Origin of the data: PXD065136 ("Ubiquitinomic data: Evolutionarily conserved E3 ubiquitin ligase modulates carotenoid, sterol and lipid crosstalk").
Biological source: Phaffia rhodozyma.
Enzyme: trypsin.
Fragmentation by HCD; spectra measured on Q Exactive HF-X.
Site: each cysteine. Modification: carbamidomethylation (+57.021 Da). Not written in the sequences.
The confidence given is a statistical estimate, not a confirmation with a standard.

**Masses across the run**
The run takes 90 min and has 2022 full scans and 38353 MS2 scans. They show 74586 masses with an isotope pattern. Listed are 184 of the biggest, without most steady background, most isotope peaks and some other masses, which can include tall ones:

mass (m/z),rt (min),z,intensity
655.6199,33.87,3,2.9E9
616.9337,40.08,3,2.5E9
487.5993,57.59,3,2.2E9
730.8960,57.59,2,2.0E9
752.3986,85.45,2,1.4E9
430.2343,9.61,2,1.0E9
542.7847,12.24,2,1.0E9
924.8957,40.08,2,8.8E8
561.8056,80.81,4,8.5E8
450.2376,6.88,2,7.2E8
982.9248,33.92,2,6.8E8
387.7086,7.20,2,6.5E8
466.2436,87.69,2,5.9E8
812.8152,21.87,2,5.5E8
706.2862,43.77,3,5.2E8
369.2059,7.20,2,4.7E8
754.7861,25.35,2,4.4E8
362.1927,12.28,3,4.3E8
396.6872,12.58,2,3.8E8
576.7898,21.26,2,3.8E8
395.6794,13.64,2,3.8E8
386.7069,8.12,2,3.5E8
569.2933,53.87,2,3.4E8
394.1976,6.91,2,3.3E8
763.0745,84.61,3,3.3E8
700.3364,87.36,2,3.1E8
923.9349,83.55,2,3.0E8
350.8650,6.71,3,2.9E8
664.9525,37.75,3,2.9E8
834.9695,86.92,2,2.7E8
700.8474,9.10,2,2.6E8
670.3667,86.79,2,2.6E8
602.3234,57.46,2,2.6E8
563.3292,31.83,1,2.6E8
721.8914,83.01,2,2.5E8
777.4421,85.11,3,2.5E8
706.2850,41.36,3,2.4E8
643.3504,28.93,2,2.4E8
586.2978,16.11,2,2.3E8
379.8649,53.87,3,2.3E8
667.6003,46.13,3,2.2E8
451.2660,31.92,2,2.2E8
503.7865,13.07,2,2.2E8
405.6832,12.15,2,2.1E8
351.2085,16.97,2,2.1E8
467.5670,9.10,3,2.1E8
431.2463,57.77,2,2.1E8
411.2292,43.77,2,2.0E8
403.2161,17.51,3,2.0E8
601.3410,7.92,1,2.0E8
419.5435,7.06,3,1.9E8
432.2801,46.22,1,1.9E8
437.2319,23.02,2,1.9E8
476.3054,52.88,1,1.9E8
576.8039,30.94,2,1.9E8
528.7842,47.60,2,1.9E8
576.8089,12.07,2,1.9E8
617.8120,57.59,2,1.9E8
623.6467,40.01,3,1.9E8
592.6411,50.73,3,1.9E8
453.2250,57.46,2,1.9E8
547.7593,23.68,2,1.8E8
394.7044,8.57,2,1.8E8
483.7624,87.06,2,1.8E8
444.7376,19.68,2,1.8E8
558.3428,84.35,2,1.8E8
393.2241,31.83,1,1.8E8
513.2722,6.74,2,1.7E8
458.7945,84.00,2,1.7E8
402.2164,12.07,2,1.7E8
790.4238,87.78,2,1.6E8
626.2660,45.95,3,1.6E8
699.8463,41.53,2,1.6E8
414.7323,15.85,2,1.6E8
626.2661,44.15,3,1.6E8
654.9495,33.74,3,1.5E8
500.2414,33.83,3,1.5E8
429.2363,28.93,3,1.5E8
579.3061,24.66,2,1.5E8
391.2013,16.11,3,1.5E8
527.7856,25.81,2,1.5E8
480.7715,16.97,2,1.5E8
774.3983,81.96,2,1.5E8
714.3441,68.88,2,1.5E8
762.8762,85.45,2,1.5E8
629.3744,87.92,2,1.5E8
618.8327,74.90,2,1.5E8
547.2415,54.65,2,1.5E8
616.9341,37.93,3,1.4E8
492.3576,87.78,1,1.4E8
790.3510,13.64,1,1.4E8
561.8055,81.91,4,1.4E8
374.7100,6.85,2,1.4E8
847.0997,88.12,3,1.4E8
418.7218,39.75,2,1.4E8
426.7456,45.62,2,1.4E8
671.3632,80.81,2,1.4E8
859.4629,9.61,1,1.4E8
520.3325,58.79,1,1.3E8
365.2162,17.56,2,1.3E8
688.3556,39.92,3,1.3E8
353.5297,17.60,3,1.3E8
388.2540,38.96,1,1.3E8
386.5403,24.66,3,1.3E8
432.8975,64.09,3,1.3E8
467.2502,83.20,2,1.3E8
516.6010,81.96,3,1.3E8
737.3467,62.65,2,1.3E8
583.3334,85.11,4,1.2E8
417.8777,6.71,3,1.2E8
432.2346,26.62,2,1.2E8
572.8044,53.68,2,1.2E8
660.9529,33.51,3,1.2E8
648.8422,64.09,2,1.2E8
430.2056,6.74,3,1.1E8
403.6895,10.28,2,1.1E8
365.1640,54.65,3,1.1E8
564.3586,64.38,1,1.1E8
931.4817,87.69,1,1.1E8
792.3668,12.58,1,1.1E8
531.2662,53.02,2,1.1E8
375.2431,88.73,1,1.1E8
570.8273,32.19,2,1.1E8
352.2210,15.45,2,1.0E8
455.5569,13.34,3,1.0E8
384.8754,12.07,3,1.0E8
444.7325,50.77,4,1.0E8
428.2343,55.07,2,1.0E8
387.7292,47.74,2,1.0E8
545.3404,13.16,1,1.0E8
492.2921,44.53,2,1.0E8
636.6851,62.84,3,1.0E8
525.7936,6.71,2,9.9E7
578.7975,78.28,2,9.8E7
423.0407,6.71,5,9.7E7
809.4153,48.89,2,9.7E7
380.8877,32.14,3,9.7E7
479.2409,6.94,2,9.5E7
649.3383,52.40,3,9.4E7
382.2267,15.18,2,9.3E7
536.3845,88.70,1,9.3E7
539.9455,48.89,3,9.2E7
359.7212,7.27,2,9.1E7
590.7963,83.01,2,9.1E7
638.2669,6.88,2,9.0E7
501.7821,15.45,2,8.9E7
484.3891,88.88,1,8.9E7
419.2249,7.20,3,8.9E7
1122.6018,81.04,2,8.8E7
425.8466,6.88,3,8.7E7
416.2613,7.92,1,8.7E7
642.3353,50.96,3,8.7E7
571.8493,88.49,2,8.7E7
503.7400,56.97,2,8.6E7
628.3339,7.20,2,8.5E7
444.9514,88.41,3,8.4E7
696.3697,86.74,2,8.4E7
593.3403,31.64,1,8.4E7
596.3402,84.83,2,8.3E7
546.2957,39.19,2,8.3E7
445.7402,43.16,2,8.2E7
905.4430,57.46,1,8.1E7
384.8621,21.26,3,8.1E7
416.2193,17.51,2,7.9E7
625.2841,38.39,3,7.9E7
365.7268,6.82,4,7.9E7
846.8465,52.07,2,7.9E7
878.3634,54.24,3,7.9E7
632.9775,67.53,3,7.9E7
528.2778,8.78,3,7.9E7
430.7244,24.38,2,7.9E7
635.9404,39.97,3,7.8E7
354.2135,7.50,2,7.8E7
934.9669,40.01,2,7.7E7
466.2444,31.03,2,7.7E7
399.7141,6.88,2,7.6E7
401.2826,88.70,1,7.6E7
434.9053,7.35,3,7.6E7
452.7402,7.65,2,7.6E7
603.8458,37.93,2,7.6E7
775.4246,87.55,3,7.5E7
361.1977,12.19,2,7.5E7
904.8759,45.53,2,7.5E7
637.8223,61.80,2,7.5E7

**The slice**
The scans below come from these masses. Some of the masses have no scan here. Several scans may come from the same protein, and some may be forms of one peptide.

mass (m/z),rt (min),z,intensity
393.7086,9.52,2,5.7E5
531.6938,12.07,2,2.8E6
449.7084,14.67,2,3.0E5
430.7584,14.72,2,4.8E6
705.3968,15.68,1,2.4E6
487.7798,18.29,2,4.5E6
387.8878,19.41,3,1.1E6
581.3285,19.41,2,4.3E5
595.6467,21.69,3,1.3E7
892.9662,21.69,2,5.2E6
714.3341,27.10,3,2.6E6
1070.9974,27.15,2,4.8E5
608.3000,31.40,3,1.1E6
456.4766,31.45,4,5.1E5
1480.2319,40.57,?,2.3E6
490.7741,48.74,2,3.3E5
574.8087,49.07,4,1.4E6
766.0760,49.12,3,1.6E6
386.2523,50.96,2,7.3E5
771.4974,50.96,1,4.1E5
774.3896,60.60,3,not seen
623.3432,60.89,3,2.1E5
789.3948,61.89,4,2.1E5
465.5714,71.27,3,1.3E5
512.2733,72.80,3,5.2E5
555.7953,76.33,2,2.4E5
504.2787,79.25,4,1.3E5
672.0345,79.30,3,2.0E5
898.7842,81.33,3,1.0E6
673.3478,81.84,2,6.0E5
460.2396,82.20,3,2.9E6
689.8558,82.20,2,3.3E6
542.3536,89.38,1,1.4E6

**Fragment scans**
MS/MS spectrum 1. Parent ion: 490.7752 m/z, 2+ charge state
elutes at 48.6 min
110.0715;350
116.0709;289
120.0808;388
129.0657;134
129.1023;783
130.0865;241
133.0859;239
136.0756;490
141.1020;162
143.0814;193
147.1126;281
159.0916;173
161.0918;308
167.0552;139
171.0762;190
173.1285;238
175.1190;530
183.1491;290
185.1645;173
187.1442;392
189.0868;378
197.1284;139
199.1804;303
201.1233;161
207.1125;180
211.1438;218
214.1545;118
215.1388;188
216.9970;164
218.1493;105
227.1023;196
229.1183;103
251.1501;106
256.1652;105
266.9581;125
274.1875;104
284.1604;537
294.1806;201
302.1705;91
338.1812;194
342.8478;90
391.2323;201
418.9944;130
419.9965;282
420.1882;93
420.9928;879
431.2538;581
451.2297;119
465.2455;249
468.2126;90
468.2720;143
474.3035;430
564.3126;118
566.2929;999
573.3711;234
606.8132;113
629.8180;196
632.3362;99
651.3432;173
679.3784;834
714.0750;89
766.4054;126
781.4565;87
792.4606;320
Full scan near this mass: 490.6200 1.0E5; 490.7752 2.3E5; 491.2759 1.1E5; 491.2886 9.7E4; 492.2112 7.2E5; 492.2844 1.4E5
Assignment: STIITGNFK [0.99]
From: Cell cycle-associated protein Mob1-1 (A0A0F7SJ51, Phaffia rhodozyma)
What each peak is: F immonium 120.0808, y1-H2O 129.1023, y1-NH3 130.0865, y1 147.1126, a2 161.0918, b2-H2O 171.0762, b2 189.0868, b3-H2O 284.1604, y2 294.1806, b3 302.1705, internal-TGNF 420.1882, y4 465.2455, y5 566.2929, y6 679.3784, y7 792.4606

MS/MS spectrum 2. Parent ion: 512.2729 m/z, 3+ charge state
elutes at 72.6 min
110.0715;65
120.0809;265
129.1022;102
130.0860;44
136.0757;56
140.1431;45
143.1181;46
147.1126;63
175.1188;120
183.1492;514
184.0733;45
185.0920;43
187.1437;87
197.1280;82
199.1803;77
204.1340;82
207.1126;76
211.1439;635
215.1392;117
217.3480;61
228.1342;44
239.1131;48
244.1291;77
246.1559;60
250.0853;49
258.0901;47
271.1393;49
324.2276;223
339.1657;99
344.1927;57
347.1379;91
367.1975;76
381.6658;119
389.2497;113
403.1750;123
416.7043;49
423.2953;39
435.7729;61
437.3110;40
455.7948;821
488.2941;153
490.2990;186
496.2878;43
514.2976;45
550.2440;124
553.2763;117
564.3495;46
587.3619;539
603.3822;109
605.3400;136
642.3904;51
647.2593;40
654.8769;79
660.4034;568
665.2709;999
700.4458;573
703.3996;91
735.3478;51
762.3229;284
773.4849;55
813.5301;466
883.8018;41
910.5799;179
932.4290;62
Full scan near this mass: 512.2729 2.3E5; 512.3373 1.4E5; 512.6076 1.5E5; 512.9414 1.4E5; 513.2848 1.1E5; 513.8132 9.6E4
Assignment: RMDFDPLGLTK(gg)K [0.99]
From: Ph domain protein (A0A0F7SI44, Phaffia rhodozyma)
What each peak is: F immonium 120.0809, y1-H2O 129.1022, y1-NH3 130.0860, y1 147.1126, b6^2 381.6658, y2 389.2497, b3 403.1750, y7^2 435.7729, y3 490.2990, internal-GLTK(gg) 514.2976, b4 550.2440, y4 603.3822, y5-H2O 642.3904, b5-H2O 647.2593, y5 660.4034, b5 665.2709, b6 762.3229, y6 773.4849, b8 932.4290

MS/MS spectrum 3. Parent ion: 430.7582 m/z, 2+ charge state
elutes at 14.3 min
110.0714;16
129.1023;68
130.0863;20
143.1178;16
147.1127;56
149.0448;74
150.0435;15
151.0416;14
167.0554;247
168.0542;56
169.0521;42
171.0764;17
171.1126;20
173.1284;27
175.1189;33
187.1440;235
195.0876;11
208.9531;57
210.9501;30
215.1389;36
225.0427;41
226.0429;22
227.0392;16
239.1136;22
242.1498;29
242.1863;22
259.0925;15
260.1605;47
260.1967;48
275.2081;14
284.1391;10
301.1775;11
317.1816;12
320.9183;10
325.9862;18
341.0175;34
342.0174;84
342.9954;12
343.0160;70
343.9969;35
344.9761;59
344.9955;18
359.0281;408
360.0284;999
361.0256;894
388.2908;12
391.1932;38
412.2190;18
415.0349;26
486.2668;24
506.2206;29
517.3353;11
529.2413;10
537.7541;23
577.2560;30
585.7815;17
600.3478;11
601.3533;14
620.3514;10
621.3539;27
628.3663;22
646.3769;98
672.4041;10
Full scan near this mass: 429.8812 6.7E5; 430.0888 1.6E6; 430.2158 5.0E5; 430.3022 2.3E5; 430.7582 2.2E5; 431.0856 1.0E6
Assignment: TIEELKK [0.55] or TIEEIKK [0.35]
The I/L forms fit the peaks equally well.
From: Small gtpase-binding protein (A0A0F7SLW0, Phaffia rhodozyma)
What each peak is, taking the likeliest candidate: y1-H2O 129.1023, y1-NH3 130.0863, y1 147.1127, a2 187.1440, b2 215.1389, y2 275.2081, y3 388.2908, y4 517.3353, y5-H2O 628.3663, y5 646.3769

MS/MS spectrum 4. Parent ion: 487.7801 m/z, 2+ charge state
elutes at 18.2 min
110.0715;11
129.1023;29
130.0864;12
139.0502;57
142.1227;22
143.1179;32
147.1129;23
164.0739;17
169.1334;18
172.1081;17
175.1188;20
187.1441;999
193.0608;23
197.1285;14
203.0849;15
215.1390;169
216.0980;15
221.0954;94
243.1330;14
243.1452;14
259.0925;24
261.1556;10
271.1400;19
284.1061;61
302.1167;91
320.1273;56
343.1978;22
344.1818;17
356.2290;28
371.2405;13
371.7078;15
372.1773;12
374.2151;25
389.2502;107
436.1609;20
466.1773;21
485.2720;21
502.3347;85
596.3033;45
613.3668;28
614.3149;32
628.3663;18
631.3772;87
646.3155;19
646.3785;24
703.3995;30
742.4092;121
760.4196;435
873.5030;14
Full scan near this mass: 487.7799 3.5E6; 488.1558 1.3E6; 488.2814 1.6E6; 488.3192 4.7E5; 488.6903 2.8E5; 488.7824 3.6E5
Assignment: TIEELK(gg)K [0.60] or TIEEIK(gg)K [0.40]
The I/L forms fit the peaks equally well.
From: Small gtpase-binding protein (A0A0F7SLW0, Phaffia rhodozyma)
What each peak is, taking the likeliest candidate: y1-H2O 129.1023, y1-NH3 130.0864, y1 147.1129, a2 187.1441, b2-H2O 197.1285, b2 215.1390, internal-IE 243.1330, internal-EE 259.0925, b3 344.1818, internal-LK(gg) 356.2290, y2-H2O 371.2405, y5-H2O^2 371.7078, internal-IEE 372.1773, y2 389.2502, internal-ELK(gg) 485.2720, y3 502.3347, y4-H2O 613.3668, internal-EELK(gg) 614.3149, y4 631.3772, y5-H2O 742.4092, y5 760.4196, y6 873.5030

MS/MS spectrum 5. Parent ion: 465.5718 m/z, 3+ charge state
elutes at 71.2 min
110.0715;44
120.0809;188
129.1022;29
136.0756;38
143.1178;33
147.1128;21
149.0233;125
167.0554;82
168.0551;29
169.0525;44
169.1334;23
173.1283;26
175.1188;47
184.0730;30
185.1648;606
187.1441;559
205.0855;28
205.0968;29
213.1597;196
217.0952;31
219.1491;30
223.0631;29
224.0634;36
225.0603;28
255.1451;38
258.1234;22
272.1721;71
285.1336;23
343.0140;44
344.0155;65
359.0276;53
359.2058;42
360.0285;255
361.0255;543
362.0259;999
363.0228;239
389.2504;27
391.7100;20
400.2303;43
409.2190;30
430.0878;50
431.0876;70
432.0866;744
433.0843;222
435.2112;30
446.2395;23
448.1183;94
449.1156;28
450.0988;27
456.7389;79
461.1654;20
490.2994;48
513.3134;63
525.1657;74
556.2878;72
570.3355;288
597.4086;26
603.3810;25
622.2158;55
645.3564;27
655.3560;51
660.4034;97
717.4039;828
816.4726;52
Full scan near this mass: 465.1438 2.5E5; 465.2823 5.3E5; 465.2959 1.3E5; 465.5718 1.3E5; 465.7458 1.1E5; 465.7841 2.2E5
Against scan 2, the neutral mass is about 140.10 Da lighter. Shared peaks include scan 2's y1, y2, y3, y4 and y5. Moved by the same mass: that scan's b5 to 525.1657 (b4 here), b6 to 622.2158 (b5 here).
Assignment: M(ox)DFDPLGLTK(gg)K [0.75] or M(ox)DFDPLGLTKK(gg) [0.15]
Too few site-determining ions to place the modification firmly.
From: Ph domain protein (A0A0F7SI44, Phaffia rhodozyma)
What each peak is, taking the likeliest candidate: F immonium 120.0809, y1-H2O 129.1022, y1 147.1128, y2 389.2504, b4-CH4SO 461.1654, y3 490.2994, b4 525.1657, y4 603.3810, b5 622.2158, y5 660.4034

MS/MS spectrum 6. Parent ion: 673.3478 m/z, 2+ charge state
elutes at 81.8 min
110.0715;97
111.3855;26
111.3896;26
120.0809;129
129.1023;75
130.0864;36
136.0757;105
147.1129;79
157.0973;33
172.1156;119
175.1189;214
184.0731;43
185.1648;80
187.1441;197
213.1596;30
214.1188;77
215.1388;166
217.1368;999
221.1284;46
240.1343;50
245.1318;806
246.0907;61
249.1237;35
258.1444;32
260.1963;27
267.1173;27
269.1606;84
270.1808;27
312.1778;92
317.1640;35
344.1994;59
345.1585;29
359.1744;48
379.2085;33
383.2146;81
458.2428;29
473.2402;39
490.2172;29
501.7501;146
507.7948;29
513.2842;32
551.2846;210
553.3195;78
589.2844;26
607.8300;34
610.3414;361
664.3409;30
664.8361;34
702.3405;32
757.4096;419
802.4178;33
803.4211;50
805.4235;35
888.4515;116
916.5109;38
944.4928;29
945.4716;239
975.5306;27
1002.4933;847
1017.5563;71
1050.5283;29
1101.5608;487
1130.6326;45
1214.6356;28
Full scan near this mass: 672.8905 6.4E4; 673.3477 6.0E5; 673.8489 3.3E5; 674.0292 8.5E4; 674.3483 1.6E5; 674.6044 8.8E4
Assignment: MLVGGMFGGLAHR [0.99]
From: Vacuolar sorting protein Vps3844 C-terminal domain-containing protein (A0A0F7SN22, Phaffia rhodozyma)
What each peak is: H immonium 110.0715, F immonium 120.0809, internal-VG-CO 129.1023, internal-VG 157.0973, y1 175.1189, internal-LV-CO 185.1648, internal-LV 213.1596, internal-VGG 214.1188, a2 217.1368, b2 245.1318, internal-GGM 246.0907, internal-LVG 270.1808, y2 312.1778, b3 344.1994, internal-VGGM 345.1585, y7^2 379.2085, y3 383.2146, b5 458.2428, y9^2 473.2402, y10^2 501.7501, y11^2 551.2846, y5 553.3195, b6 589.2844, y12^2 607.8300, y6 610.3414, parent-H2O^2 664.3409, parent-NH3^2 664.8361, y7 757.4096, y8 888.4515, y9 945.4716, y10 1002.4933, y11 1101.5608, y12 1214.6356

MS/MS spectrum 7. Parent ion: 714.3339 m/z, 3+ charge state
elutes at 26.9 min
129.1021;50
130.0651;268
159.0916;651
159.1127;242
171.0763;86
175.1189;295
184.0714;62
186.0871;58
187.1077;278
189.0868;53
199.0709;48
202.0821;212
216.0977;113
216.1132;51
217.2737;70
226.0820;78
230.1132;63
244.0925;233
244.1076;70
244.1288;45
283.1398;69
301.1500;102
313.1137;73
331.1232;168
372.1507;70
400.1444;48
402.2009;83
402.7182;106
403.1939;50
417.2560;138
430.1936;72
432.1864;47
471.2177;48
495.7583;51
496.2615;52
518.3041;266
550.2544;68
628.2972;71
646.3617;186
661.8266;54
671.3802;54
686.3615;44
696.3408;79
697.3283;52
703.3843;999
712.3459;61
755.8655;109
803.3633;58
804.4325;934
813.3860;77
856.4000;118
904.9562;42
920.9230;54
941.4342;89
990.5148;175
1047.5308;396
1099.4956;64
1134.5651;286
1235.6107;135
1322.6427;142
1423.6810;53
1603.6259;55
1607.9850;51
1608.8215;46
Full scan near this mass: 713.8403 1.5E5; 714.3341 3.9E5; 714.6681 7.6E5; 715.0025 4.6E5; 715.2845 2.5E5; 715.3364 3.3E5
Assignment: VSNESNSTSTSGWTGQTK(gg)R [0.99]
From: Ph domain protein (A0A0F7SI44, Phaffia rhodozyma)
What each peak is: W immonium 159.0916, a2 159.1127, internal-ST-H2O 171.0763, y1 175.1189, internal-SN-H2O 184.0714, internal-GQ 186.0871, b2 187.1077, internal-ST 189.0868, internal-SN 202.0821, internal-NE-CO 216.0977, internal-GW-CO 216.1132, internal-NE-H2O 226.0820, internal-QT 230.1132, internal-NE 244.0925, internal-GW 244.1076, b3-H2O 283.1398, b3 301.1500, internal-SNE-H2O 313.1137, internal-SNE 331.1232, a4 402.2009, y6^2 402.7182, y2 417.2560, b4 430.1936, internal-TSGW 432.1864, y7^2 495.7583, y7^2 isotope 496.2615, y3 518.3041, y4 646.3617, y11^2 661.8266, y5-NH3 686.3615, y5 703.3843, y12^2 712.3459, y13^2 755.8655, y6 804.4325, y15^2 856.4000, y16^2 920.9230, y7 990.5148, y8 1047.5308, y9 1134.5651, y10 1235.6107, y11 1322.6427, y12 1423.6810

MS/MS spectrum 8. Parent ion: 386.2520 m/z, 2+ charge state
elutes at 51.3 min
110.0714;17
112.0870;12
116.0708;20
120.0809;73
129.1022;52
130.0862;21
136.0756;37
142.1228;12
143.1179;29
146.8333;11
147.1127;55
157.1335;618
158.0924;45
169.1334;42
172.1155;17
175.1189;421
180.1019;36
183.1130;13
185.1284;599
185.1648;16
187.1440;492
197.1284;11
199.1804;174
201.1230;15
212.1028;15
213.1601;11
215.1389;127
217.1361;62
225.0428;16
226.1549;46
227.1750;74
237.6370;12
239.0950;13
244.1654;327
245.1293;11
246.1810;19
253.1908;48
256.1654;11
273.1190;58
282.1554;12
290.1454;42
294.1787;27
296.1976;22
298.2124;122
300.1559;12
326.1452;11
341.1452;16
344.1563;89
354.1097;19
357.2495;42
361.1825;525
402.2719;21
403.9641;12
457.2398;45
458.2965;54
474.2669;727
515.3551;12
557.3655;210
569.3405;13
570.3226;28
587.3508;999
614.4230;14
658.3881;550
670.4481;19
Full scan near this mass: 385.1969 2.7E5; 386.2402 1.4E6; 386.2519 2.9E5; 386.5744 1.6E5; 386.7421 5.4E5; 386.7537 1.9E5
Assignment: TLVTLPK [0.99]
From: Cell cycle-associated protein Mob1-1 (A0A0F7SJ51, Phaffia rhodozyma)
What each peak is: y1-H2O 129.1022, y1-NH3 130.0862, y1 147.1127, a2 187.1440, b2-H2O 197.1284, b2 215.1389, y2-H2O 226.1549, y2 244.1654, b3-H2O 296.1976, y3 357.2495, y4 458.2965, y5 557.3655, y6 670.4481

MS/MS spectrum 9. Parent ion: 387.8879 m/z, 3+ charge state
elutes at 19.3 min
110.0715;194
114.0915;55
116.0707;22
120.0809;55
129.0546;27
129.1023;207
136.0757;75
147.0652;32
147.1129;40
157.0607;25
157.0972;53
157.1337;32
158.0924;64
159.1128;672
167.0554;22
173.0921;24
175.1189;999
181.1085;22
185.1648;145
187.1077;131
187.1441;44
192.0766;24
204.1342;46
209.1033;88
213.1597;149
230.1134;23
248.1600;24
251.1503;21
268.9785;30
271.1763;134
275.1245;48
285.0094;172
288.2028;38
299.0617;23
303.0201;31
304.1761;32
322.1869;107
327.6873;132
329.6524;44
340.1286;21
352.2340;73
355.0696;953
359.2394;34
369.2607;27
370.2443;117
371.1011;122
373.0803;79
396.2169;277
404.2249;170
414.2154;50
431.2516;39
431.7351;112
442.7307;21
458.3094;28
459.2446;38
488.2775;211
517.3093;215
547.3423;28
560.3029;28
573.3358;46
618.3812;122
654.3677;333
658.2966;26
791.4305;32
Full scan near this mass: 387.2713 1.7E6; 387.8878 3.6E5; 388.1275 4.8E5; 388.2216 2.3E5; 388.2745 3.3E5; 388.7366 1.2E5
Assignment: SVLAHHLGATR [0.99]
From: Vacuolar sorting protein Vps3844 C-terminal domain-containing protein (A0A0F7SN22, Phaffia rhodozyma)
What each peak is: H immonium 110.0715, y1-NH3 158.0924, a2 159.1128, internal-AT 173.0921, y1 175.1189, internal-AH-CO 181.1085, internal-VL-CO 185.1648, b2 187.1077, internal-AH 209.1033, internal-VL 213.1597, internal-GAT 230.1134, internal-HL 251.1503, internal-HH 275.1245, internal-LAH 322.1869, y6^2 327.6873, y7^2 396.2169, y4 404.2249, y8^2 431.7351, internal-LAHH 459.2446, y9^2 488.2775, y5 517.3093, y6 654.3677, y7 791.4305

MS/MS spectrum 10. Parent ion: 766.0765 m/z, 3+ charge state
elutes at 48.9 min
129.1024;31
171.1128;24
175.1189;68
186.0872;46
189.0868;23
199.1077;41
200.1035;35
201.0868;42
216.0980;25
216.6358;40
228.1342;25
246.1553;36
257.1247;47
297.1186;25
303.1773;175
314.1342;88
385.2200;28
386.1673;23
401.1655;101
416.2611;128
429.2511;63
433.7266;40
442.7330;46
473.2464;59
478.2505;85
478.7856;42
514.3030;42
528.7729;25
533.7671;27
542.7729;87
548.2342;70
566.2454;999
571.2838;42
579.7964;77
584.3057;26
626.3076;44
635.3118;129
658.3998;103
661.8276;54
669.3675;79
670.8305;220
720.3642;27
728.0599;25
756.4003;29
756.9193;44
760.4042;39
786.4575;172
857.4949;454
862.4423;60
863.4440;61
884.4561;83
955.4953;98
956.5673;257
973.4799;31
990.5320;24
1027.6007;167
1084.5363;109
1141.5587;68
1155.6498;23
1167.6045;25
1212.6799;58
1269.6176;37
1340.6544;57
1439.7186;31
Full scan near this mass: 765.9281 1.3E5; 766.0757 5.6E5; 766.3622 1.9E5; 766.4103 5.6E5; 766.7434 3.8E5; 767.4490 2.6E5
Assignment: TSQRPVSQAEGQAVAQK(gg)IGAR [0.99]
From: Small gtpase-binding protein (A0A0F7SLW0, Phaffia rhodozyma)
What each peak is: internal-AV 171.1128, y1 175.1189, internal-GQ 186.0872, b2 189.0868, internal-QA 200.1035, internal-AE 201.0868, internal-SQ 216.0980, y2 246.1553, internal-GQA 257.1247, y3 303.1773, y6-NH3^2 385.2200, internal-QAEG 386.1673, y4 416.2611, y7^2 429.2511, b8-H2O^2 433.7266, b8^2 442.7330, b4 473.2464, b9^2 478.2505, y8^2 478.7856, y9^2 514.3030, b10-H2O^2 533.7671, b10^2 542.7729, b11^2 571.2838, b12-H2O^2 626.3076, b12^2 635.3118, y5 658.3998, b13-H2O^2 661.8276, b6 669.3675, b13^2 670.8305, b14^2 720.3642, b7 756.4003, parent-NH3^3 760.4042, y6 786.4575, y7 857.4949, b8 884.4561, b9 955.4953, y8 956.5673, y18^2 990.5320, y9 1027.6007, b10 1084.5363, b11 1141.5587, y10 1155.6498, y11 1212.6799, b12 1269.6176, b13 1340.6544, b14 1439.7186

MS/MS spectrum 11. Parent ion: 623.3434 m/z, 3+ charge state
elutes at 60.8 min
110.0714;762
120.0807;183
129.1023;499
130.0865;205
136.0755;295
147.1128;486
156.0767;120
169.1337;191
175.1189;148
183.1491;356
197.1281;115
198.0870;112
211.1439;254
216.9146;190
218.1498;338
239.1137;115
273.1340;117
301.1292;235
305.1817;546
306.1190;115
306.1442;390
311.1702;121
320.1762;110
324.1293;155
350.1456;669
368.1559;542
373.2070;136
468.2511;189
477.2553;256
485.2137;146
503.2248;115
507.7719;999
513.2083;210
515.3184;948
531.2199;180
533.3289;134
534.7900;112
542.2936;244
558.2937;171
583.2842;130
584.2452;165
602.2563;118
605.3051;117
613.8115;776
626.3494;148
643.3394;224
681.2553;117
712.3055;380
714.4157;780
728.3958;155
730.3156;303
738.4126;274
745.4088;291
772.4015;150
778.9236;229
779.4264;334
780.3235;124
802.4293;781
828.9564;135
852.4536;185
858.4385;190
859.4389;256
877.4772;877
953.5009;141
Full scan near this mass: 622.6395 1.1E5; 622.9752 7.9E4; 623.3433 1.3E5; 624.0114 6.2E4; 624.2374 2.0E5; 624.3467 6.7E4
Assignment: K(gg)EVAPVNTLGPDSSVLK [0.99]
From: Ph domain protein (A0A0F7SI44, Phaffia rhodozyma)
What each peak is: y1-H2O 129.1023, y1-NH3 130.0865, y1 147.1128, b5-H2O^2 311.1702, b5^2 320.1762, y7^2 373.2070, b8-H2O^2 468.2511, b8^2 477.2553, y5-H2O 515.3184, y5 533.3289, b4 542.2936, b6 738.4126, y7 745.4088, y8 802.4293, b7 852.4536, b8 953.5009

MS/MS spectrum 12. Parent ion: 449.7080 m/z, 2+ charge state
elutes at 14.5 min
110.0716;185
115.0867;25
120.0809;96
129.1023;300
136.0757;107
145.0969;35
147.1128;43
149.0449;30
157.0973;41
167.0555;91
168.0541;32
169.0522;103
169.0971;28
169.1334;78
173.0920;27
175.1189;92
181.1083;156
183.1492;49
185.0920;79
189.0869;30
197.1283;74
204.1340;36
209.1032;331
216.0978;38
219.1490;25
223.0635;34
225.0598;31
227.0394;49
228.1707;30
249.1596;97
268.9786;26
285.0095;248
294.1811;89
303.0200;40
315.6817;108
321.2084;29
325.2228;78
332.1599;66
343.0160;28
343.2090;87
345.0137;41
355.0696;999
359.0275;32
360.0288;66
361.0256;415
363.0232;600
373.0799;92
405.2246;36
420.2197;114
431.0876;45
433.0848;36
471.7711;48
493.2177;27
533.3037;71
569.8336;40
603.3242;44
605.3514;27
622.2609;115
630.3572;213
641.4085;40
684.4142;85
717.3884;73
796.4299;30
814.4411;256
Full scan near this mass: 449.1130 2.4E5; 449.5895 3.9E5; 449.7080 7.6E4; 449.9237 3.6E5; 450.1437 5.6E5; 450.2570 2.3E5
Assignment: YIECSAR [0.90]
From: Small gtpase-binding protein (A0A0F7SLW0, Phaffia rhodozyma)
What each peak is: Y immonium 136.0757, y1 175.1189, a2 249.1596, y4 493.2177, y5 622.2609
Another precursor seems to contribute: HAPVKPSPLASSR (3+, m/z 449.59): b2 209.1032, b4 405.2246, y4 420.2197, y5 533.3037, y6 630.3572, y7 717.3884, y8 814.4411

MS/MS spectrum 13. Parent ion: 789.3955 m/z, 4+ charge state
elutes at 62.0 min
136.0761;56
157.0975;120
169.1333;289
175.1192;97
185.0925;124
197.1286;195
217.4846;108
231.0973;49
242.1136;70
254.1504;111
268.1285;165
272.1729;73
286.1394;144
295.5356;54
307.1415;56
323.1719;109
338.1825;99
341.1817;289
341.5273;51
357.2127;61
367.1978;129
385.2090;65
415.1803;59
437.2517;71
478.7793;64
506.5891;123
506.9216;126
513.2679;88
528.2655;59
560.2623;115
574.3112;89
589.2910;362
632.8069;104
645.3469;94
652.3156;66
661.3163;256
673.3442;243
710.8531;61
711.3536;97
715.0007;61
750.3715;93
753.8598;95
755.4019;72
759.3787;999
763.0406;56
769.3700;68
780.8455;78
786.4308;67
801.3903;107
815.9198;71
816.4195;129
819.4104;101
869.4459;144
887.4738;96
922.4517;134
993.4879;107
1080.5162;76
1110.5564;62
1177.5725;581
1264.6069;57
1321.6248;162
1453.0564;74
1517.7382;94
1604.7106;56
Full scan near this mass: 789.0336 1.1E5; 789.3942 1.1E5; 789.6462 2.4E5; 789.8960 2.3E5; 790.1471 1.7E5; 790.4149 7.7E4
Assignment: SPTVQK(gg)NPSGPSTELPVGSPSAYNAHVYR [0.98]
From: Ph domain protein (A0A0F7SI44, Phaffia rhodozyma)
What each peak is: Y immonium 136.0761, a2 157.0975, internal-PV-CO 169.1333, y1 175.1192, b2 185.0925, internal-PV 197.1286, internal-TE 231.0973, internal-PSG 242.1136, internal-PVG 254.1504, b3-H2O 268.1285, b3 286.1394, y5^2 323.1719, y2 338.1825, internal-PVGS 341.1817, a4 357.2127, b4-H2O 367.1978, b4 385.2090, internal-PSTE 415.1803, y3 437.2517, y14^3 506.5891, y14^3 isotope 506.9216, b5 513.2679, internal-PSTEL 528.2655, y4 574.3112, y10^2 589.2910, y11^2 632.8069, y5 645.3469, y12-H2O^2 652.3156, y12^2 661.3163, y13^2 710.8531, y13^2 isotope 711.3536, y14-H2O^2 750.3715, b14-H2O^2 753.8598, b6 755.4019, y15^2 815.9198, y15^2 isotope 816.4195, b15^2 819.4104, b7 869.4459, y7 922.4517, y8 993.4879, y9 1080.5162, b10 1110.5564, y10 1177.5725, y11 1264.6069, y12 1321.6248, y14 1517.7382

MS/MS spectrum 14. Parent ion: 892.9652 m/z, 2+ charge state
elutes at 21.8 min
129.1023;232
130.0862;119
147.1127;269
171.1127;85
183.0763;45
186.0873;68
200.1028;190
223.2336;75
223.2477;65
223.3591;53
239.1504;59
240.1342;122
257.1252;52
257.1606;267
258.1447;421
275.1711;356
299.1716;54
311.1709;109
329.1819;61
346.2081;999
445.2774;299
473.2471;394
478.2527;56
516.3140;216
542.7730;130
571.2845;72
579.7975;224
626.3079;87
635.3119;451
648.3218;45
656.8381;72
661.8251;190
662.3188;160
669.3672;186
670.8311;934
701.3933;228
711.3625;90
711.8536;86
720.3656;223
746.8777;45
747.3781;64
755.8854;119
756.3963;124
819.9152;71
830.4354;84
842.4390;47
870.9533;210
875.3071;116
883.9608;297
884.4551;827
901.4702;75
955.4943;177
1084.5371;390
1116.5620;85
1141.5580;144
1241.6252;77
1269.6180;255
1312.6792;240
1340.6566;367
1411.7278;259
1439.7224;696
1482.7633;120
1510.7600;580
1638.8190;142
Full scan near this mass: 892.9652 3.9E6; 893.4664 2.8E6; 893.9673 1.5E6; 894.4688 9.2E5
Against scan 10, the neutral mass is about 511.29 Da lighter. The peaks in common include that scan's b11, b11^2, b12, b12^2, b13, b13^2, b14 and b14^2. Moved by the same mass: that scan's y5 to 147.1127 (y1 here), y6 to 275.1711 (y2 here), y7 to 346.2081 (y3 here), y8 to 445.2774 (y4 here), y9 to 516.3140 (y5 here).
Assignment: TSQRPVSQAEGQAVAQK [0.99]
From: Small gtpase-binding protein (A0A0F7SLW0, Phaffia rhodozyma)
What each peak is: y1-H2O 129.1023, y1-NH3 130.0862, y1 147.1127, internal-AV 171.1127, internal-GQ 186.0873, internal-QA 200.1028, internal-GQA 257.1252, y2-H2O 257.1606, y2-NH3 258.1447, y2 275.1711, internal-QAV 299.1716, y3-NH3 329.1819, y3 346.2081, y4 445.2774, b4 473.2471, b9^2 478.2527, y5 516.3140, b10^2 542.7730, b11^2 571.2845, b12-H2O^2 626.3079, b12^2 635.3119, b13-H2O^2 661.8251, b13-NH3^2 662.3188, b6 669.3672, b13^2 670.8311, y7 701.3933, b14-H2O^2 711.3625, b14-NH3^2 711.8536, b14^2 720.3656, b15-H2O^2 746.8777, b15-H2O^2 isotope 747.3781, b15^2 755.8854, b7 756.3963, b16^2 819.9152, y8 830.4354, y16^2 842.4390, parent-H2O^2 883.9608, b8 884.4551, y9 901.4702, b9 955.4943, b10 1084.5371, y11 1116.5620, b11 1141.5580, a12 1241.6252, b12 1269.6180, y13 1312.6792, b13 1340.6566, a14 1411.7278, b14 1439.7224, a15 1482.7633, b15 1510.7600, b16 1638.8190

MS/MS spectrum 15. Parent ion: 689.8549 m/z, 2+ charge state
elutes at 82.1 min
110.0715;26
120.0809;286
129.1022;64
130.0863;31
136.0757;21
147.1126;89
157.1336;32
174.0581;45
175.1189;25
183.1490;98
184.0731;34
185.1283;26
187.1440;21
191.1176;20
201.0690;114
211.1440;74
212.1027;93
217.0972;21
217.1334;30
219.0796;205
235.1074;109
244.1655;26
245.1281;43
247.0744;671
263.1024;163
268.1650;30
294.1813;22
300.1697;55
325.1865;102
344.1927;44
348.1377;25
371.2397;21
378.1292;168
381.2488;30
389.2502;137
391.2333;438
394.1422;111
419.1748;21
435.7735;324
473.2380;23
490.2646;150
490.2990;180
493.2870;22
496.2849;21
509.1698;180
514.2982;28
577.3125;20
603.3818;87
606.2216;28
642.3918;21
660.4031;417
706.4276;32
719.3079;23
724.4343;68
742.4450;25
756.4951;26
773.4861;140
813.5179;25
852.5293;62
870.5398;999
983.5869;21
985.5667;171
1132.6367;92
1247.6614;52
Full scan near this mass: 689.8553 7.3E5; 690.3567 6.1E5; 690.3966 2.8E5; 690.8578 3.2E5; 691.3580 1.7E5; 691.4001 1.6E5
Relative to scan 2, the neutral mass is about 156.10 Da lighter. Shared peaks include scan 2's y1, y2, y3, y4, y5, y6 and y7^2. Shifted by that mass: that scan's b3 to 247.0744 (b2 here), b4 to 394.1422 (b3 here), b5 to 509.1698 (b4 here), b6 to 606.2216 (b5 here).
Assignment: MDFDPLGLTK(gg)K [0.99]
From: Ph domain protein (A0A0F7SI44, Phaffia rhodozyma)
What each peak is: F immonium 120.0809, y1-H2O 129.1022, y1-NH3 130.0863, y1 147.1126, internal-PL-CO 183.1490, internal-PL 211.1440, a2 219.0796, internal-DF-CO 235.1074, b2 247.0744, internal-DF 263.1024, internal-PLG 268.1650, internal-TK(gg) 344.1927, y2-H2O 371.2397, internal-DFD 378.1292, internal-PLGL 381.2488, y2 389.2502, b3 394.1422, y7^2 435.7735, internal-FDPL 473.2380, y3 490.2990, y8^2 493.2870, b4 509.1698, internal-GLTK(gg) 514.2982, y4 603.3818, b5 606.2216, y5-H2O 642.3918, y5 660.4031, b6 719.3079, internal-PLGLTK(gg) 724.4343, y6 773.4861, y7-H2O 852.5293, y7 870.5398, y8 985.5667, y9 1132.6367, y10 1247.6614

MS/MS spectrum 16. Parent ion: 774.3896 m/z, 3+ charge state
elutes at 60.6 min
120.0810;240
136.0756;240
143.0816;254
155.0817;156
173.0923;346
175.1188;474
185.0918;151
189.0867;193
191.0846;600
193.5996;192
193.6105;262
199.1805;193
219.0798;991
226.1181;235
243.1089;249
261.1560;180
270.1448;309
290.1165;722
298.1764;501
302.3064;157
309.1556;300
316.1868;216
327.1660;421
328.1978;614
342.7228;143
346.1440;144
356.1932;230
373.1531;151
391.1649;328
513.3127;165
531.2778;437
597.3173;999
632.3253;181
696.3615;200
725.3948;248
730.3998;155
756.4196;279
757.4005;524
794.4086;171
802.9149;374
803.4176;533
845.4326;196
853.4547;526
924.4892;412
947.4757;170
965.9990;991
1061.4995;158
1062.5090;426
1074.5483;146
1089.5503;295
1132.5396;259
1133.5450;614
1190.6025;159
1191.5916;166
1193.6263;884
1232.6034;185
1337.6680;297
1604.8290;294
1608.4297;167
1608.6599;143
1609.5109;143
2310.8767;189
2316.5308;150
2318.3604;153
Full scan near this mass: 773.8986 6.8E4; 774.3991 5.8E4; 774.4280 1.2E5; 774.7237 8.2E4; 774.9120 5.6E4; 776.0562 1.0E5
Assignment: SMATPGATPGIFTGGTK(gg)TPSAEK [0.90]
From: Ph domain protein (A0A0F7SI44, Phaffia rhodozyma)
What each peak is: F immonium 120.0810, a2 191.0846, b2 219.0798, internal-PGA 226.1181, internal-ATP 270.1448, b3 290.1165, internal-ATPG 327.1660, b4-H2O 373.1531, b4 391.1649, y5 531.2778, y6 632.3253, y15-NH3^2 794.4086, y15^2 802.9149, y15^2 isotope 803.4176, y19^2 965.9990, y10 1089.5503, y11 1190.6025, b13 1232.6034, y12 1337.6680, y15 1604.8290

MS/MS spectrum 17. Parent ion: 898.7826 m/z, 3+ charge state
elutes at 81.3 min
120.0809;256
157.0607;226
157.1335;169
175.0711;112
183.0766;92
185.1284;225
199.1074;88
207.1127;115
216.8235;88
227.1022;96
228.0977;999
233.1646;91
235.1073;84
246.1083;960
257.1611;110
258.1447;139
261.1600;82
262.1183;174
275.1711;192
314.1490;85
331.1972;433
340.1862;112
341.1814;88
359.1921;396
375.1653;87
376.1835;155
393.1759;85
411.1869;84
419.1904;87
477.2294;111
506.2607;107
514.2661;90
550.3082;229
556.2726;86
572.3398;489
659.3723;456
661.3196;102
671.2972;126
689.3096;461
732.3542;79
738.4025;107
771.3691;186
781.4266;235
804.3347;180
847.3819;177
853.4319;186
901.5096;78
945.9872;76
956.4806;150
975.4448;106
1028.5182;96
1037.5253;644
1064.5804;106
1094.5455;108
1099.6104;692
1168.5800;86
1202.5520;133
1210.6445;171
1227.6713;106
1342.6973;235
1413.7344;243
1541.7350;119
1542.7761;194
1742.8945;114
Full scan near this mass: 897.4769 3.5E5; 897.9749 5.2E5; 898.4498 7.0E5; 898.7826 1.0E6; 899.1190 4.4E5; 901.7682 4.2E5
Assignment: SSAIFNPSFSLEADQPTK(gg)SPTVQK at M+1 [0.55] or SSAIFN(deam)PSFSLEADQPTK(gg)SPTVQK [0.45]
Either deamidation, or the instrument picked a heavier isotope.
From: Ph domain protein (A0A0F7SI44, Phaffia rhodozyma)
What each peak is, taking the likeliest candidate: F immonium 120.0809, b2-H2O 157.0607, internal-AI-CO 157.1335, b2 175.0711, internal-AI 185.1284, internal-PT 199.1074, internal-SF-CO 207.1127, b3-H2O 228.0977, internal-IF-CO 233.1646, internal-SF 235.1073, b3 246.1083, y2-H2O 257.1611, y2-NH3 258.1447, internal-IF 261.1600, internal-FN 262.1183, y2 275.1711, a4 331.1972, b4-H2O 341.1814, b4 359.1921, internal-PSFS 419.1904, b5 506.2607, y9^2 550.3082, y5 572.3398, y6 659.3723, internal-PSFSLE 661.3196, y7 901.5096, y18-H2O^2 1028.5182, y18^2 1037.5253, y19^2 1094.5455, y9 1099.6104, y10-NH3 1210.6445, y10 1227.6713, y11 1342.6973, y12 1413.7344, y13 1542.7761, y15 1742.8945

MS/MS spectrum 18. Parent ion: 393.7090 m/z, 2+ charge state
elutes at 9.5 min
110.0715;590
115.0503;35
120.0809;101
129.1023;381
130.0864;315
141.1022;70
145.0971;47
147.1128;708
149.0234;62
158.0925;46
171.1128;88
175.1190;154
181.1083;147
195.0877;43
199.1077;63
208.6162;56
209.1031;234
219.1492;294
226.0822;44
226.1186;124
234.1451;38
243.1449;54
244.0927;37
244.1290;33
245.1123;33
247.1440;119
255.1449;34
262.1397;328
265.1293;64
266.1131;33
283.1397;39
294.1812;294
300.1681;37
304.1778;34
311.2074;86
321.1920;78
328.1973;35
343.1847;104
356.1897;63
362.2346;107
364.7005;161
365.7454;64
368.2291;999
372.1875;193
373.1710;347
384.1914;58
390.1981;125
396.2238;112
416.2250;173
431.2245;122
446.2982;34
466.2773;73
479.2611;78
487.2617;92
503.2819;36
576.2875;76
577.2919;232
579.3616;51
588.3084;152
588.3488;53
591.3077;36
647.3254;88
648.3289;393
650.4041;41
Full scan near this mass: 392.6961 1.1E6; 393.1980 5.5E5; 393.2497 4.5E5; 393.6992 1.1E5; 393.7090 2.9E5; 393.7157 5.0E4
Assignment: TPTAPGSR [0.80] or none of these [0.20]
From: Ph domain protein (A0A0F7SI44, Phaffia rhodozyma), if the peptide is right
What each peak is: y1-NH3 158.0925, a2 171.1128, y1 175.1190, b2 199.1077, y4^2 208.6162, y7^2 343.1847, y4 416.2250, y5 487.2617, y6 588.3084

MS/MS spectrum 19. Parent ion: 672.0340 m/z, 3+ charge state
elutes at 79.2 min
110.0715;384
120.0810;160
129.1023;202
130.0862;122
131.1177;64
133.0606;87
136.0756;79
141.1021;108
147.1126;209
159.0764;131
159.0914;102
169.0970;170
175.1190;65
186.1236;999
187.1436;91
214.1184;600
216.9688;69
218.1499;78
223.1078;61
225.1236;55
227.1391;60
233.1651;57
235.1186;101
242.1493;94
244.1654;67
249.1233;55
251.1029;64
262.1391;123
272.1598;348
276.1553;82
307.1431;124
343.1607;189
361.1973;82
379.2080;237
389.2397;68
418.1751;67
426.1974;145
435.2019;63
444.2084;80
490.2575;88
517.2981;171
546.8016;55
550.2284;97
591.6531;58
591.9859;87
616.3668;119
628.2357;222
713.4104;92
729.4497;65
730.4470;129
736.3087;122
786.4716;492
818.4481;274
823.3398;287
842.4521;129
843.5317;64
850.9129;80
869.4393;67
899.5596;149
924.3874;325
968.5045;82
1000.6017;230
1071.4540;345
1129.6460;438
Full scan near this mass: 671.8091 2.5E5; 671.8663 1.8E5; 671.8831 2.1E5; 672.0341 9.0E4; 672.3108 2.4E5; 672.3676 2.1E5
Assignment: LQHPAWTAEHLTIANLAK [0.90]
From: Endonuclease (A0A0F7SQ33, Phaffia rhodozyma)
What each peak is: H immonium 110.0715, y1-H2O 129.1023, y1-NH3 130.0862, y1 147.1126, W immonium 159.0914, y2 218.1499, b2-NH3 225.1236, b2 242.1493, b3-H2O 361.1973, b3 379.2080, y10-NH3^2 546.8016, y16^3 591.6531, y16^3 isotope 591.9859, y7-NH3 713.4104, y7 730.4470, y15^2 818.4481, y8 843.5317
Another precursor seems to contribute: NVETLGLVQIEK (2+, m/z 671.88): b2 214.1184, y2 276.1553, b3 343.1607, y3 389.2397, b4 444.2084, y4 517.2981, y5 616.3668, y6 729.4497, y7 786.4716, y8 899.5596, y9 1000.6017, y10 1129.6460

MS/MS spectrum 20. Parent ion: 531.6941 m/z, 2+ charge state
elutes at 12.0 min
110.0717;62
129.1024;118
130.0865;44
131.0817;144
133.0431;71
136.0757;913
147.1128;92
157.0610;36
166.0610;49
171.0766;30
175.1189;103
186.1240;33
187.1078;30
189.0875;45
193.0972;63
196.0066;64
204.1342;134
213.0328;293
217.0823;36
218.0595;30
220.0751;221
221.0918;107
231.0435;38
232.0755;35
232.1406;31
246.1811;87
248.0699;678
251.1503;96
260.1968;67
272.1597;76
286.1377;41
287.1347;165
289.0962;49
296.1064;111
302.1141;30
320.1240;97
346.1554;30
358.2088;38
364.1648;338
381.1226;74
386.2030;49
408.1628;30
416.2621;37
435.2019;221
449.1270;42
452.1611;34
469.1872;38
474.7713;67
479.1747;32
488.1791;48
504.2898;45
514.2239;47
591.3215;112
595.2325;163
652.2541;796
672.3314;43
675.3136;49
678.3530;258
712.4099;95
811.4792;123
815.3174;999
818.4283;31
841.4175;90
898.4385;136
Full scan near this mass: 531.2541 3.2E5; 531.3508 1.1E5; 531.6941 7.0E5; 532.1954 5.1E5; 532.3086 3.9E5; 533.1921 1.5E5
Assignment: SCYGCACGK [0.99]
From: Vacuolar sorting protein Vps3844 C-terminal domain-containing protein (A0A0F7SN22, Phaffia rhodozyma)
What each peak is: y1-H2O 129.1024, y1-NH3 130.0865, C(cam) immonium 133.0431, Y immonium 136.0757, y1 147.1128, y2-H2O 186.1240, y2-NH3 187.1078, internal-YG-CO 193.0972, y2 204.1342, internal-GC 218.0595, a2 220.0751, internal-YG 221.0918, internal-CA 232.0755, b2 248.0699, internal-GCA 289.0962, y3-H2O 346.1554, y3 364.1648, internal-CYG 381.1226, y7^2 408.1628, y4 435.2019, internal-GCAC 449.1270, internal-YGCA 452.1611, y8^2 488.1791, y5 595.2325, y6 652.2541, y7 815.3174

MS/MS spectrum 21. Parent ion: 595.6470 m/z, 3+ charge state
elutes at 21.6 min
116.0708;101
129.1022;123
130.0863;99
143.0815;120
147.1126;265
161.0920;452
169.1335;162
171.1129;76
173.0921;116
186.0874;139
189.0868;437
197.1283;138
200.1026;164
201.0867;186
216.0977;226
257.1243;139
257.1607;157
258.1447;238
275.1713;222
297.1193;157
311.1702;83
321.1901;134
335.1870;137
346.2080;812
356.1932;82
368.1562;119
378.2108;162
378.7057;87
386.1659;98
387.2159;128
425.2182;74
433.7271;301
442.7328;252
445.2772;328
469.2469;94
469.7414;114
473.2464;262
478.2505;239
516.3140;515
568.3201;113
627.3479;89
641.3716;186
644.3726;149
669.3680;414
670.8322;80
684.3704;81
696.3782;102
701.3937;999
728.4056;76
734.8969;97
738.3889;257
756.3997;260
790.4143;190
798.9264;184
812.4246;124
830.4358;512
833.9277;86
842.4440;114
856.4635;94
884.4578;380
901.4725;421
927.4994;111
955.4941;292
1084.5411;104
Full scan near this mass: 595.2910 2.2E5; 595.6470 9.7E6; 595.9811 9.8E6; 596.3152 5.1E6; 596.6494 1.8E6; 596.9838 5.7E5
Same neutral mass as scan 14, at another charge and at about the same time. The peaks in common include that scan's y2, y3, y4, y5, y7, y8, y9 and y16^2.
Assignment: TSQRPVSQAEGQAVAQK [0.99]
From: Small gtpase-binding protein (A0A0F7SLW0, Phaffia rhodozyma)
What each peak is: y1-H2O 129.1022, y1-NH3 130.0863, y1 147.1126, a2 161.0920, internal-PV-CO 169.1335, internal-AV 171.1129, internal-AE-CO 173.0921, internal-GQ 186.0874, b2 189.0868, internal-PV 197.1283, internal-QA 200.1026, internal-AE 201.0867, internal-SQ 216.0977, internal-GQA 257.1243, y2-H2O 257.1607, y2-NH3 258.1447, y2 275.1713, b6^2 335.1870, y3 346.2080, internal-GQAV 356.1932, b7^2 378.7057, internal-QAEG 386.1659, b8-H2O^2 433.7271, b8^2 442.7328, y4 445.2772, b9-H2O^2 469.2469, b9-NH3^2 469.7414, b4 473.2464, b9^2 478.2505, y5 516.3140, y6-NH3 627.3479, a6 641.3716, y6 644.3726, b6 669.3680, b13^2 670.8322, y7-NH3 684.3704, y7 701.3937, a7 728.4056, y14^2 734.8969, b7-H2O 738.3889, b7 756.3997, y15-NH3^2 790.4143, y15^2 798.9264, y8-H2O 812.4246, y8 830.4358, y16-NH3^2 833.9277, y16^2 842.4440, a8 856.4635, b8 884.4578, y9 901.4725, a9 927.4994, b9 955.4941, b10 1084.5411

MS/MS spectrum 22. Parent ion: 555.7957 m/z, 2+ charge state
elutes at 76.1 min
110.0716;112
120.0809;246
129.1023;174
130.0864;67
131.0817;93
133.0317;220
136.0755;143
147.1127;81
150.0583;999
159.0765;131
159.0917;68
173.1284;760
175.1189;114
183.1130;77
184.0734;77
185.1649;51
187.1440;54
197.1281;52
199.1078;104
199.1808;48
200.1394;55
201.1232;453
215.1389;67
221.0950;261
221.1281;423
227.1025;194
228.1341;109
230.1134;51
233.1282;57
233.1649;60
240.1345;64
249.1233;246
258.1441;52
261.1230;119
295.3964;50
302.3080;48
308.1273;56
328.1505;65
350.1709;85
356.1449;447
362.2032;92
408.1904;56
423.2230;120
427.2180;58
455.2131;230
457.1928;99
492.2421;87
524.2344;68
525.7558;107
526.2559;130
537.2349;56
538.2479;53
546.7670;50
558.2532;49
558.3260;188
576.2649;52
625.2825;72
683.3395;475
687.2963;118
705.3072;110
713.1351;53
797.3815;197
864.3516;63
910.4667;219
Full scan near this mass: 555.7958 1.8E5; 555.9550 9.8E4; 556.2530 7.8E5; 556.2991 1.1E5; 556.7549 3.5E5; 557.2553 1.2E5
Assignment: SLLNPYFEK [0.99]
From: Vacuolar sorting protein Vps3844 C-terminal domain-containing protein (A0A0F7SN22, Phaffia rhodozyma)
What each peak is: F immonium 120.0809, y1-H2O 129.1023, y1-NH3 130.0864, Y immonium 136.0755, y1 147.1127, a2 173.1284, b2-H2O 183.1130, b2 201.1232, y2-H2O 258.1441, internal-PYF 408.1904, y3 423.2230, internal-PYFE 537.2349, y5 683.3395, y6 797.3815, y7 910.4667

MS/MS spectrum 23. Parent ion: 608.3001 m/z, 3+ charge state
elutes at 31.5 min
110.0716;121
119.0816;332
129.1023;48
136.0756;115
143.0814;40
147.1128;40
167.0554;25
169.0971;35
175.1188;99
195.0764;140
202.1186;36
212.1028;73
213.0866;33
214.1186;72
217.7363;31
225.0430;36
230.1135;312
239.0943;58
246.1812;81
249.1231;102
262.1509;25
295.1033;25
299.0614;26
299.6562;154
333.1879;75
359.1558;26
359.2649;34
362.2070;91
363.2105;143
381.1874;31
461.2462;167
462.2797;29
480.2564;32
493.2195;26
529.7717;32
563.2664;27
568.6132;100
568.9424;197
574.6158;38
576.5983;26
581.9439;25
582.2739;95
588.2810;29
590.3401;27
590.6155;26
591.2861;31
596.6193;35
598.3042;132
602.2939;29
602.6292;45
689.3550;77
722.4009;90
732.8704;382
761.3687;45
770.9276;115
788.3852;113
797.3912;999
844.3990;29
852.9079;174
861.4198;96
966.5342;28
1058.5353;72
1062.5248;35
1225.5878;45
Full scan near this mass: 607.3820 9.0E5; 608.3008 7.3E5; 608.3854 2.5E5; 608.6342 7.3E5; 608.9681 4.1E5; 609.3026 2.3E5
Assignment: TQESYRPSLYHQASR [0.99]
From: Ph domain protein (A0A0F7SI44, Phaffia rhodozyma)
What each peak is: H immonium 110.0716, Y immonium 136.0756, y1 175.1188, a2 202.1186, b2-H2O 212.1028, b2-NH3 213.0866, b2 230.1135, y2 262.1509, y5^2 299.6562, y3 333.1879, b3 359.1558, y6^2 381.1874, y4 461.2462, y9^2 529.7717, y14^3 574.6158, y5 598.3042, parent-H2O^3 602.2939, parent-NH3^3 602.6292, y11^2 689.3550, y12^2 732.8704, y6 761.3687, y13-H2O^2 788.3852, y13^2 797.3912, b7-H2O 844.3990, y14-NH3^2 852.9079, y14^2 861.4198, y9 1058.5353, b9 1062.5248, b10 1225.5878

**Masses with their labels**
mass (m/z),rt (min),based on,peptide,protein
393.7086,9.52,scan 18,TPTAPGSR (uncertain),"Ph domain protein (A0A0F7SI44), if the peptide is right"
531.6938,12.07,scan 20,SCYGCACGK,Vacuolar sorting protein Vps3844 C-terminal domain-containing protein (A0A0F7SN22)
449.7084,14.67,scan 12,YIECSAR,Small gtpase-binding protein (A0A0F7SLW0)
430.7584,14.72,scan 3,TIEELKK (I or L uncertain),Small gtpase-binding protein (A0A0F7SLW0)
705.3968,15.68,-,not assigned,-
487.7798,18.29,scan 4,TIEELK(gg)K (I or L uncertain),Small gtpase-binding protein (A0A0F7SLW0)
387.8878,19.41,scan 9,SVLAHHLGATR,Vacuolar sorting protein Vps3844 C-terminal domain-containing protein (A0A0F7SN22)
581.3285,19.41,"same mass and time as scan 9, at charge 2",SVLAHHLGATR,Vacuolar sorting protein Vps3844 C-terminal domain-containing protein (A0A0F7SN22)
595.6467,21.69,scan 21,TSQRPVSQAEGQAVAQK,Small gtpase-binding protein (A0A0F7SLW0)
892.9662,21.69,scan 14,TSQRPVSQAEGQAVAQK,Small gtpase-binding protein (A0A0F7SLW0)
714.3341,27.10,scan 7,VSNESNSTSTSGWTGQTK(gg)R,Ph domain protein (A0A0F7SI44)
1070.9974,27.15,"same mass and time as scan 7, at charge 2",VSNESNSTSTSGWTGQTK(gg)R,Ph domain protein (A0A0F7SI44)
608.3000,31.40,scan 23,TQESYRPSLYHQASR,Ph domain protein (A0A0F7SI44)
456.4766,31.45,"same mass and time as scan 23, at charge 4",TQESYRPSLYHQASR,Ph domain protein (A0A0F7SI44)
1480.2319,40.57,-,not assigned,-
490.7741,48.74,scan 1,STIITGNFK,Cell cycle-associated protein Mob1-1 (A0A0F7SJ51)
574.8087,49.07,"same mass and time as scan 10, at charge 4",TSQRPVSQAEGQAVAQK(gg)IGAR,Small gtpase-binding protein (A0A0F7SLW0)
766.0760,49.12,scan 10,TSQRPVSQAEGQAVAQK(gg)IGAR,Small gtpase-binding protein (A0A0F7SLW0)
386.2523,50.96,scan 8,TLVTLPK,Cell cycle-associated protein Mob1-1 (A0A0F7SJ51)
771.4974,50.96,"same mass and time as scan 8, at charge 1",TLVTLPK,Cell cycle-associated protein Mob1-1 (A0A0F7SJ51)
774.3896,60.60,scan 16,SMATPGATPGIFTGGTK(gg)TPSAEK,Ph domain protein (A0A0F7SI44)
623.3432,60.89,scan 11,K(gg)EVAPVNTLGPDSSVLK,Ph domain protein (A0A0F7SI44)
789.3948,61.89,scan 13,SPTVQK(gg)NPSGPSTELPVGSPSAYNAHVYR,Ph domain protein (A0A0F7SI44)
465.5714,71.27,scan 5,M(ox)DFDPLGLTK(gg)K (site uncertain),Ph domain protein (A0A0F7SI44)
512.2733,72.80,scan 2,RMDFDPLGLTK(gg)K,Ph domain protein (A0A0F7SI44)
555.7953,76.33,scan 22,SLLNPYFEK,Vacuolar sorting protein Vps3844 C-terminal domain-containing protein (A0A0F7SN22)
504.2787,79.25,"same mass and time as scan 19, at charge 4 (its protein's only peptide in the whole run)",LQHPAWTAEHLTIANLAK,Endonuclease (A0A0F7SQ33) (rests on one peptide)
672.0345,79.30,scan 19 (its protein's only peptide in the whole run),LQHPAWTAEHLTIANLAK,Endonuclease (A0A0F7SQ33) (rests on one peptide)
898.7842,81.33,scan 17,SSAIFNPSFSLEADQPTK(gg)SPTVQK at M+1 (uncertain),Ph domain protein (A0A0F7SI44)
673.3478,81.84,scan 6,MLVGGMFGGLAHR,Vacuolar sorting protein Vps3844 C-terminal domain-containing protein (A0A0F7SN22)
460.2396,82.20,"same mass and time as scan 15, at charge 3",MDFDPLGLTK(gg)K,Ph domain protein (A0A0F7SI44)
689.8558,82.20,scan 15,MDFDPLGLTK(gg)K,Ph domain protein (A0A0F7SI44)
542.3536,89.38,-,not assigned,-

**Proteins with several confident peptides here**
- Scans 1 and 8: 2 peptides of Cell cycle-associated protein Mob1-1 (A0A0F7SJ51, Phaffia rhodozyma). These scans cover residues 61-76 of its 252 residues.
- Scans 2, 5, 7, 11, 13, 15, 16, 17 and 23: 8 peptides of Ph domain protein (A0A0F7SI44, Phaffia rhodozyma). These scans cover residues 1069-1087, 1231-1253, 1397-1411 and 1423-1497 of its 1956 residues. Scan 18 may belong here too.
- Scans 3, 4, 10, 12, 14 and 21: 4 peptides of Small gtpase-binding protein (A0A0F7SLW0, Phaffia rhodozyma). These scans cover residues 96-123 and 125-131 of its 171 residues.
- Scans 6, 9, 20 and 22: 4 peptides of Vacuolar sorting protein Vps3844 C-terminal domain-containing protein (A0A0F7SN22, Phaffia rhodozyma). These scans cover residues 54-64, 81-93, 133-141 and 323-331 of its 397 residues.